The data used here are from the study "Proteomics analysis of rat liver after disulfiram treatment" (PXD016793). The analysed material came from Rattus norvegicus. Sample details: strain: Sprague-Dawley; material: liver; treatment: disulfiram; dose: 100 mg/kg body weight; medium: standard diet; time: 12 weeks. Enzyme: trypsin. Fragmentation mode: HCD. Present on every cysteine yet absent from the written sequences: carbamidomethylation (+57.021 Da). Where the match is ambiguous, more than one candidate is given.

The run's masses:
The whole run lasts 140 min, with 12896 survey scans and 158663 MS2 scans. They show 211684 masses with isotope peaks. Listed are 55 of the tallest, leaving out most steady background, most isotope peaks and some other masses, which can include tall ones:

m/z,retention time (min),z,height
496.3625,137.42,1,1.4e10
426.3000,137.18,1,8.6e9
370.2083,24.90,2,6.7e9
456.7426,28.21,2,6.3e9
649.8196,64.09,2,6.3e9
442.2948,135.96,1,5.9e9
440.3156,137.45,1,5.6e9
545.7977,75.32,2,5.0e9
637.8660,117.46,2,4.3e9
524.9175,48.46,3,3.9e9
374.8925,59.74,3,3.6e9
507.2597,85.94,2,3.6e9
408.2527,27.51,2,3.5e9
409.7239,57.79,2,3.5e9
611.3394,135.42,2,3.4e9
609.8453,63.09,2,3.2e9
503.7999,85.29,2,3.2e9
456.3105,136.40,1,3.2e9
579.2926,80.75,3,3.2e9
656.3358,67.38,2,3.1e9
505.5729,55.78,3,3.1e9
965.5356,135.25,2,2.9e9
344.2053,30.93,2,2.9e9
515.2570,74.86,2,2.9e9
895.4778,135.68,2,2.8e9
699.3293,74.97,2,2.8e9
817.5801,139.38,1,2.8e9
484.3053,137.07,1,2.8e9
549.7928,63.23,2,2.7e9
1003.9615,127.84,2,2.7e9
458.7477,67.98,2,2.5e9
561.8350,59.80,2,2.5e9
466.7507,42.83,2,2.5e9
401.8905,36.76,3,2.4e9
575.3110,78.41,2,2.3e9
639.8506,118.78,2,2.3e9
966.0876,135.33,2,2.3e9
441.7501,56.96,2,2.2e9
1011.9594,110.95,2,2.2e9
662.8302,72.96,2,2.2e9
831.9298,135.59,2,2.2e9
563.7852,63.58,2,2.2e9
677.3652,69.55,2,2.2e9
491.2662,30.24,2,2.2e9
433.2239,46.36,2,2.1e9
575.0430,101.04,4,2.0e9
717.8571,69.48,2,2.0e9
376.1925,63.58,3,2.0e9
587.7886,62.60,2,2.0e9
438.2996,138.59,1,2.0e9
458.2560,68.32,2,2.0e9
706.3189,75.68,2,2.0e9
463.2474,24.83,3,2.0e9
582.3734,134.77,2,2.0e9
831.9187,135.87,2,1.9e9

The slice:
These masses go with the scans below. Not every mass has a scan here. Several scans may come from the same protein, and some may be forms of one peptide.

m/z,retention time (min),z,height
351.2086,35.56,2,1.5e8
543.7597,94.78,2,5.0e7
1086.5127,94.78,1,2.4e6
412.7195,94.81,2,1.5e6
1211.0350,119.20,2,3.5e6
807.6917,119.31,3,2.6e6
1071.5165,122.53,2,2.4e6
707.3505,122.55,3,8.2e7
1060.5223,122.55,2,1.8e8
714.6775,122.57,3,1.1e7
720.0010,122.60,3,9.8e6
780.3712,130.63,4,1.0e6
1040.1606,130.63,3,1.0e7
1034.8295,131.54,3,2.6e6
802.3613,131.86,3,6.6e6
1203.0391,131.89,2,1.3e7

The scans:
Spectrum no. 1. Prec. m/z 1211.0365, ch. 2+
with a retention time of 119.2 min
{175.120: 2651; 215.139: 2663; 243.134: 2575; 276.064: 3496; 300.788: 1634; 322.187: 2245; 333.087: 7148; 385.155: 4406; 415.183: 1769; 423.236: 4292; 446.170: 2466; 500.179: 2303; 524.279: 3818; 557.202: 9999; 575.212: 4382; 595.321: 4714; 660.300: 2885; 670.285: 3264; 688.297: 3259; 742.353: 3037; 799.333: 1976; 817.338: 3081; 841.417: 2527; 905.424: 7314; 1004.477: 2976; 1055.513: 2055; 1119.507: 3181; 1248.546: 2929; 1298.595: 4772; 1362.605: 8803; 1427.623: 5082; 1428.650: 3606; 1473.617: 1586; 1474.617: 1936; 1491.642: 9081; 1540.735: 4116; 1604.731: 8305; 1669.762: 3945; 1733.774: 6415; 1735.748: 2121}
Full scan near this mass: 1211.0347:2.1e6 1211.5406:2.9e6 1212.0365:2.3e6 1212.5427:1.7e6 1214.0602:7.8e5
Marked peaks: y1 175.120, y2 322.187, y3 423.236, y4 524.279, y5 595.321, y6 742.353, y7 905.424, y8 1004.477, y9 1119.507, y10 1248.546, y11 1362.605, y12 1491.642, y13 1604.731, y14 1733.774, b2 243.134, b5 575.212, b6 688.297, b7 817.338, y7-CH4SO 841.417, y9-CH4SO 1055.513, y11-CH4SO 1298.595, y12-H2O 1473.617, y12-NH3 1474.617, y13-CH4SO 1540.735, y14-CH4SO 1669.762, b3-H2O 385.155, b4-H2O 500.179, b5-H2O 557.202, b6-H2O 670.285, b7-H2O 799.333, a2 215.139, a6 660.300, CD internal 276.064, CDG internal 333.087, DGLE internal 415.183, LCDG internal 446.170
Plausible peptides:
#1 ELCDGLELENEDVYM(+15.99)ATTFR (confidence 0.99)
Protein: Cytosolic 10-formyltetrahydrofolate dehydrogenase (Aldh1l1, P28037)

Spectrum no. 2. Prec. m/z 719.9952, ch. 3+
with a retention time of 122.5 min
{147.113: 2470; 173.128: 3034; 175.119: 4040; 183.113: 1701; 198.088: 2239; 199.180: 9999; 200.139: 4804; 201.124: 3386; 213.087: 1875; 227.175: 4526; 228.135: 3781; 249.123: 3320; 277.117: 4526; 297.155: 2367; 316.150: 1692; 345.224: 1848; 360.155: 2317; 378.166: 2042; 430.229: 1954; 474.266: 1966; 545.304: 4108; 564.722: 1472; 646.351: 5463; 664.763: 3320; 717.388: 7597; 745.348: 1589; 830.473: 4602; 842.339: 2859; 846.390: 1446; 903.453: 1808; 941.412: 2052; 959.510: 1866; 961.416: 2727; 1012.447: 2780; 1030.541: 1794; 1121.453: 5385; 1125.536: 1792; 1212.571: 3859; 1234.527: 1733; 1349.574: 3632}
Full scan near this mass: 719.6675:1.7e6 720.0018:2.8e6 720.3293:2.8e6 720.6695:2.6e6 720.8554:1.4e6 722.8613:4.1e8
Marked peaks: y1 175.119, y3 345.224, y4 474.266, y5 545.304, y6 646.351, y7 717.388, y8 830.473, y9 959.510, b3-H2O 198.088, SDL internal 316.150
Plausible peptides:
#1 GSASSDLELTEAELATAEAVR plus a calcium ion in place of two protons (+37.947 Da), site not determined (confidence 0.40)
Protein: Cytosolic 10-formyltetrahydrofolate dehydrogenase (Aldh1l1, P28037), if the peptide is right

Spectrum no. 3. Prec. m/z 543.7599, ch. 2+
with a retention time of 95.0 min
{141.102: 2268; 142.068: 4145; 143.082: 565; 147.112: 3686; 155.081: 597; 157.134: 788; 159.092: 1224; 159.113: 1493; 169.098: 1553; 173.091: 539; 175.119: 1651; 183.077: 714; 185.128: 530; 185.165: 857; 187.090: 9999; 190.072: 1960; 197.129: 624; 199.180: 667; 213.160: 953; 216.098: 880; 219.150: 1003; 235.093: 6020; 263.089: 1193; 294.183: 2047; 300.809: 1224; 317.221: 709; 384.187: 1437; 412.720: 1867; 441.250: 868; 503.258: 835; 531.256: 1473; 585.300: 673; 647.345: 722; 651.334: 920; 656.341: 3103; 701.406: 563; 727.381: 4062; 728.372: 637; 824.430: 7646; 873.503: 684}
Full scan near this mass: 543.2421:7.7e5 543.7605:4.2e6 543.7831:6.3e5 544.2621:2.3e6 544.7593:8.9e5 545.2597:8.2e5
Marked peaks: y1 147.112, y2 294.183, y3 441.250, y5 656.341, y6 727.381, y7 824.430, y7++ 412.720, b2 263.089, a2 235.093, PA-CO internal 141.102, PA internal 169.098, SQ internal 216.098, PASQ internal 384.187, PASQF internal 531.256
Plausible peptides:
#1 MMPASQFFK (confidence 0.99)
Protein: Cytosolic 10-formyltetrahydrofolate dehydrogenase (Aldh1l1, P28037)

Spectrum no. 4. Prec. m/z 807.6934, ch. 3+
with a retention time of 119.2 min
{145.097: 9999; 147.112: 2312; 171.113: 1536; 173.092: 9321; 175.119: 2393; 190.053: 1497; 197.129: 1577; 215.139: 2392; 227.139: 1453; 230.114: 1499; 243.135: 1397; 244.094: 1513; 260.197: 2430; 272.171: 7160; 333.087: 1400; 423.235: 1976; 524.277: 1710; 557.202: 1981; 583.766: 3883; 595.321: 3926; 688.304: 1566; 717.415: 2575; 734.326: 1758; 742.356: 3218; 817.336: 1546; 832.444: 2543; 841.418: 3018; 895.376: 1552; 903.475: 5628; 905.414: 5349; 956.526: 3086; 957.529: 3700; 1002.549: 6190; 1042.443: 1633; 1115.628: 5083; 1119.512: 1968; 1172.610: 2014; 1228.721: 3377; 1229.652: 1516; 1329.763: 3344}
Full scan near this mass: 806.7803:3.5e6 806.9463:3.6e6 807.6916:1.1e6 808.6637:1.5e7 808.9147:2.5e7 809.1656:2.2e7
Same neutral mass as scan 1, at another charge and at about the same time. The peaks in common include scan 1's b7, y1, y3, y4, y5, y6, y7 and y9.
Marked peaks: y1 175.119, y3 423.235, y4 524.277, y5 595.321, y6 742.356, y7 905.414, y9 1119.512, b2 243.135, b6 688.304, b7 817.336, y7-CH4SO 841.418, b5-H2O 557.202, a2 215.139, CDG internal 333.087
Plausible peptides:
#1 ELCDGLELENEDVYM(+15.99)ATTFR (confidence 0.99)
Protein: Cytosolic 10-formyltetrahydrofolate dehydrogenase (Aldh1l1, P28037)

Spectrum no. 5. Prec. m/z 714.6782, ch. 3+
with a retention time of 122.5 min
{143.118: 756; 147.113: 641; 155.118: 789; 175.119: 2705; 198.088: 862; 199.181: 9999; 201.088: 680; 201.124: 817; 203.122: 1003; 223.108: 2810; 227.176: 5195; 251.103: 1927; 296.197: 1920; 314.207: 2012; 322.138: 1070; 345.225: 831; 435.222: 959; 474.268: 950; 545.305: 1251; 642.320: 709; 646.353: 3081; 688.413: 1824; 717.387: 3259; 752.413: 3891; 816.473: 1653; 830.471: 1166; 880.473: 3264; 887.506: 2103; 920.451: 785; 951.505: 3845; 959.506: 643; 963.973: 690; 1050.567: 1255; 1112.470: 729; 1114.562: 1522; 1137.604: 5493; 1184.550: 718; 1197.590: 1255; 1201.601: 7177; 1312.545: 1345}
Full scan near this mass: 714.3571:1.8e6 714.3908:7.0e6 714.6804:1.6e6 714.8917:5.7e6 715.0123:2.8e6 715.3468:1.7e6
Marked peaks: y1 175.119, y3 345.225, y4 474.268, y5 545.305, y6 646.353, y7 717.387, y8 830.471, y9 959.506, y17++ 920.451, y18++ 963.973, b11 1112.470, b13 1312.545, b3-H2O 198.088
Plausible peptides:
#1 GSASSDLELTEAELATAEAVR with a sodium ion in place of a proton (+21.982 Da); the site is not settled (confidence 0.90)
Protein: Cytosolic 10-formyltetrahydrofolate dehydrogenase (Aldh1l1, P28037)

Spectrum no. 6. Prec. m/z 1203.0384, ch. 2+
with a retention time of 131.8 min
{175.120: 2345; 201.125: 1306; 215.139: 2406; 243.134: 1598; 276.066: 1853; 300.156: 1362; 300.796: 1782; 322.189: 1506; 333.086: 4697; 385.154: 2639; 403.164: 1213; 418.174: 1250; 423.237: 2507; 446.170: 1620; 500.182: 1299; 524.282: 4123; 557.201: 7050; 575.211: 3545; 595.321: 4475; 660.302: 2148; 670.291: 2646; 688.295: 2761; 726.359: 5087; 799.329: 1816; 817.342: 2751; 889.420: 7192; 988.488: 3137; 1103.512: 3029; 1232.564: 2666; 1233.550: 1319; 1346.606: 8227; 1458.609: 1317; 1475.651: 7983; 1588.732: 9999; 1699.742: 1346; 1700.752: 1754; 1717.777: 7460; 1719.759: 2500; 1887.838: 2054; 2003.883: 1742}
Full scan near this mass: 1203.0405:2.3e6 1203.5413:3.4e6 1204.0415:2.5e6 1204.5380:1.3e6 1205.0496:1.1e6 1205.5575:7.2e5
Against scan 4, the neutral mass is about 16.00 Da lighter. The peaks in common include that scan's b2, b6, b7, y1, y3, y4 and y5. Moved by the same mass: that scan's y6 to 726.359, y7 to 889.420, y9 to 1103.512.
Marked peaks: y1 175.120, y2 322.189, y3 423.237, y4 524.282, y5 595.321, y6 726.359, y7 889.420, y8 988.488, y9 1103.512, y10 1232.564, y11 1346.606, y12 1475.651, y13 1588.732, y14 1717.777, b2 243.134, b3 403.164, b5 575.211, b6 688.295, b7 817.342, y12-NH3 1458.609, y14-H2O 1699.742, y14-NH3 1700.752, b3-H2O 385.154, b4-H2O 500.182, b5-H2O 557.201, b6-H2O 670.291, b7-H2O 799.329, a2 215.139, a6 660.302, CD internal 276.066, GLE internal 300.156, CDG internal 333.086, LCDG internal 446.170
Plausible peptides:
#1 ELCDGLELENEDVYMATTFR (confidence 0.99)
Protein: Cytosolic 10-formyltetrahydrofolate dehydrogenase (Aldh1l1, P28037)

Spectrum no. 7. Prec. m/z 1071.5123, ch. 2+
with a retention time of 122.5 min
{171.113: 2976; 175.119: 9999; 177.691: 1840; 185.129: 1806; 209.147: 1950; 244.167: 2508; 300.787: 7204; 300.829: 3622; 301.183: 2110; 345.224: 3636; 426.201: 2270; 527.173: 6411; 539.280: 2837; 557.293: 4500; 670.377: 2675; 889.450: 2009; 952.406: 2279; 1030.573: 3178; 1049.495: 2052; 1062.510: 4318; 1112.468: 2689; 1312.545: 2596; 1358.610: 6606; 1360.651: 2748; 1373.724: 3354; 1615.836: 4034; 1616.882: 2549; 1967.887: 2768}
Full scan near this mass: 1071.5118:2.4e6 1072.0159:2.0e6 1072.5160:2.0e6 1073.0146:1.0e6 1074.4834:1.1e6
Marked peaks: y1 175.119, y3 345.224, y13 1373.724, y15 1615.836, b6 527.173, b11 1112.468, b13 1312.545, b20 1967.887, p-H2O++ 1062.510, AV internal 171.113, LA internal 185.129
Plausible peptides:
#1 GSASSDLELTEAELATAEAVR + a sodium ion in place of a proton (+21.982 Da) (site open) (confidence 0.40)
Protein: Cytosolic 10-formyltetrahydrofolate dehydrogenase (Aldh1l1, P28037), if the peptide is right

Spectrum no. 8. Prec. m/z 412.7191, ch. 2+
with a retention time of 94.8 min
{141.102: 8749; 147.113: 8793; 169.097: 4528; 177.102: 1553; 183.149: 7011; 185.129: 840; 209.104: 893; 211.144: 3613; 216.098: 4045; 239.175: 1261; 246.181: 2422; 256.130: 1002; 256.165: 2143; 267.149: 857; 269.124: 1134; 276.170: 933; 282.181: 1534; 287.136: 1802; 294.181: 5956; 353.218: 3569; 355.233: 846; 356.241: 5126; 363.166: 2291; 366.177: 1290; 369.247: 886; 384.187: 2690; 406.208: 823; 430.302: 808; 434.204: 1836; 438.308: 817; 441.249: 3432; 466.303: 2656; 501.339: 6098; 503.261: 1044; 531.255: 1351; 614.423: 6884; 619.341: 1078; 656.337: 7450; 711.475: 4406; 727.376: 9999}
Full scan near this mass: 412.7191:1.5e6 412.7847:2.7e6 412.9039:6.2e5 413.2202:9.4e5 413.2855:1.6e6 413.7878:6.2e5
Compared with scan 3, this peptide measures about 262.08 Da lighter. The two peak together, so the shorter may have broken off the longer in the ion source. Shared peaks include that scan's y1, y2, y3, y5 and y6.
Marked peaks: y1 147.113, y2 294.181, y3 441.249, y5 656.337, y6 727.376, b2 169.097, b3 256.130, b4 384.187, b5 531.255, y2-H2O 276.170, b4-H2O 366.177, a2 141.102, a5 503.261, SQ internal 216.098, ASQ-H2O internal 269.124, ASQ internal 287.136, SQF internal 363.166, ASQF internal 434.204
Plausible peptides:
#1 PASQFFK (confidence 0.99)
Protein: Cytosolic 10-formyltetrahydrofolate dehydrogenase (Aldh1l1, P28037)

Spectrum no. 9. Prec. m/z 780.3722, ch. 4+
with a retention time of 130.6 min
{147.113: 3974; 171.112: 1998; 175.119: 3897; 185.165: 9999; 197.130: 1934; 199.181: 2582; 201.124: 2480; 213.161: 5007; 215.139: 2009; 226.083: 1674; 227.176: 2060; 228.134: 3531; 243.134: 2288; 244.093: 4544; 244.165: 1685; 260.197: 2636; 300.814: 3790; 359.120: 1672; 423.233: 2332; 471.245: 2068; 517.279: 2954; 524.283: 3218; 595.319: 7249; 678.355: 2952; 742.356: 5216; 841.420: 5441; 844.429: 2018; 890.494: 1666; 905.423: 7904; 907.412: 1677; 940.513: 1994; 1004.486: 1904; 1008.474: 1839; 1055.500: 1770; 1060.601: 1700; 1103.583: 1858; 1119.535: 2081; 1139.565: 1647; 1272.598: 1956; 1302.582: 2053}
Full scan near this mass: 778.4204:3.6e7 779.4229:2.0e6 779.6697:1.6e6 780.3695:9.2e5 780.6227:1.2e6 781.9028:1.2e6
Against scan 1, the neutral mass is about 697.40 Da heavier. Recurring here: that scan's y1, y3, y4, y5, y6, y7 and y8.
Marked peaks: y1 175.119, y3 423.233, y4 524.283, y5 595.319, y6 742.356, y7 905.423, y8 1004.486, b2 213.161, b4 471.245, y6-CH4SO 678.355, y7-CH4SO 841.420, a2 185.165, GL internal 171.112, EL-CO internal 215.139, EN-H2O internal 226.083, EL internal 243.134, EN internal 244.093, NED internal 359.120
Plausible peptides:
#1 LVEEVKELCDGLELENEDVYM(+15.99)ATTFR (confidence 0.90)
Protein: Cytosolic 10-formyltetrahydrofolate dehydrogenase (Aldh1l1, P28037)

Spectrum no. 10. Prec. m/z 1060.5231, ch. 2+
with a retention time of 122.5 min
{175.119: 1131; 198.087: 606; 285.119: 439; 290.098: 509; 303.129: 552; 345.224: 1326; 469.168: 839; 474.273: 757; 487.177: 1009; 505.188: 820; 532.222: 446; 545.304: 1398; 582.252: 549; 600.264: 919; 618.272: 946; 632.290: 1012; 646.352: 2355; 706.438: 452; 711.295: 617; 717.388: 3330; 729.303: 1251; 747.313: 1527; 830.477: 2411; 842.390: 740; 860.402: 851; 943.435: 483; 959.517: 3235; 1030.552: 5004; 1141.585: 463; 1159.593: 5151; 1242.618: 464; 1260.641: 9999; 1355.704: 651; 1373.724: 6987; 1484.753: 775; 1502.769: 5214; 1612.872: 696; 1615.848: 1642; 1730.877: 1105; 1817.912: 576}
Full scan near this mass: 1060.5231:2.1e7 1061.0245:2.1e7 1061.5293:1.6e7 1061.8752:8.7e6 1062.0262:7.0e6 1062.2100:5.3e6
Relative to scan 5, this peptide measures about 21.98 Da lighter. Recurring here: scan 5's y1, y3, y5, y6, y7, y8 and y9.
Marked peaks: y1 175.119, y3 345.224, y5 545.304, y6 646.352, y7 717.388, y8 830.477, y9 959.517, y10 1030.552, y11 1159.593, y12 1260.641, y13 1373.724, y14 1502.769, y15 1615.848, y16 1730.877, y17 1817.912, b4 303.129, b6 505.188, b7 618.272, b8 747.313, b9 860.402, y11-H2O 1141.585, y13-H2O 1355.704, y14-H2O 1484.753, b3-H2O 198.087, b4-H2O 285.119, b6-H2O 487.177, b7-H2O 600.264, b8-H2O 729.303, b9-H2O 842.390, b10-H2O 943.435, SSD internal 290.098
Plausible peptides:
#1 GSASSDLELTEAELATAEAVR (confidence 0.99)
Protein: Cytosolic 10-formyltetrahydrofolate dehydrogenase (Aldh1l1, P28037)

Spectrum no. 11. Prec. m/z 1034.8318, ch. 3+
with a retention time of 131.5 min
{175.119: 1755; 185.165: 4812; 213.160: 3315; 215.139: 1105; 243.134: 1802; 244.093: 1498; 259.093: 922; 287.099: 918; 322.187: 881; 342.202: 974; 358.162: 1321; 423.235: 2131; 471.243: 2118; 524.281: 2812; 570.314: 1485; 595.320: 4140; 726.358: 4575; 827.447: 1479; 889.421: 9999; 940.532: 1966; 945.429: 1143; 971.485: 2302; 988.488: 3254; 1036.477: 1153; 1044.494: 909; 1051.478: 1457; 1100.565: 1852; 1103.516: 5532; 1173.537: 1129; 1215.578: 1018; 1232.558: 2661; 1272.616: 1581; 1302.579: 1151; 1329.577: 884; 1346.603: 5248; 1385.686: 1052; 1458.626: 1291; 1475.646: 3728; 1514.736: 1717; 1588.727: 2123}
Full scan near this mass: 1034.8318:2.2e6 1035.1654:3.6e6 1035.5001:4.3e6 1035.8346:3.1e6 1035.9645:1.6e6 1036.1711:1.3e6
Compared with scan 9, this peptide measures about 15.99 Da lighter. Recurring here: scan 9's b2, b4, y1, y3, y4 and y5. Shifted by that mass: scan 9's y6 to 726.358, y7 to 889.421, y8 to 988.488.
Marked peaks: y1 175.119, y2 322.187, y3 423.235, y4 524.281, y5 595.320, y6 726.358, y7 889.421, y8 988.488, y9 1103.516, y10 1232.558, y11 1346.603, y12 1475.646, y13 1588.727, b2 213.160, b3 342.202, b4 471.243, b5 570.314, b7 827.447, b8 940.532, b9 1100.565, b10 1215.578, b11 1272.616, b12 1385.686, b13 1514.736, y11-NH3 1329.577, y12-NH3 1458.626, a2 185.165, EL-CO internal 215.139, EL internal 243.134, EN internal 244.093, EE internal 259.093, VEE internal 358.162
Plausible peptides:
#1 LVEEVKELCDGLELENEDVYMATTFR (confidence 0.99)
Protein: Cytosolic 10-formyltetrahydrofolate dehydrogenase (Aldh1l1, P28037)

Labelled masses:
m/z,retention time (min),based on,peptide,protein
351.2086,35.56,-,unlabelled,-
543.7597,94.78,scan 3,MMPASQFFK,Aldh1l1
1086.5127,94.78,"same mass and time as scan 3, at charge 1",MMPASQFFK,Aldh1l1
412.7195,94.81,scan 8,PASQFFK,Aldh1l1
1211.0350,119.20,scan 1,ELCDGLELENEDVYM(+15.99)ATTFR,Aldh1l1
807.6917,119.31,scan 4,ELCDGLELENEDVYM(+15.99)ATTFR,Aldh1l1
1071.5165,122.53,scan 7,"GSASSDLELTEAELATAEAVR, carrying a sodium ion in place of a proton (+21.982 Da) at an undetermined site (only a guess)","Aldh1l1, if the peptide is right"
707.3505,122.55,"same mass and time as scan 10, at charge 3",GSASSDLELTEAELATAEAVR,Aldh1l1
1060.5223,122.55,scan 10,GSASSDLELTEAELATAEAVR,Aldh1l1
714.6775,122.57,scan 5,GSASSDLELTEAELATAEAVR + a sodium ion in place of a proton (+21.982 Da) (site open),Aldh1l1
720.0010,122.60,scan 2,GSASSDLELTEAELATAEAVR with a calcium ion in place of two protons (+37.947 Da) (unlocalised) (only a guess),"Aldh1l1, if the peptide is right"
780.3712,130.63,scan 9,LVEEVKELCDGLELENEDVYM(+15.99)ATTFR,Aldh1l1
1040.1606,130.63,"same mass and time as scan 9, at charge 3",LVEEVKELCDGLELENEDVYM(+15.99)ATTFR,Aldh1l1
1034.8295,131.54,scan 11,LVEEVKELCDGLELENEDVYMATTFR,Aldh1l1
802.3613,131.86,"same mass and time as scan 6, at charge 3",ELCDGLELENEDVYMATTFR,Aldh1l1
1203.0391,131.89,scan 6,ELCDGLELENEDVYMATTFR,Aldh1l1

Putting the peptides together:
- Scans 1, 3, 4, 5, 6, 8, 9, 10 and 11: 5 peptides of Cytosolic 10-formyltetrahydrofolate dehydrogenase (Aldh1l1, P28037). These scans cover residues 299-328 and 360-385 of its 902 residues. Scans 2 and 7 may belong here too.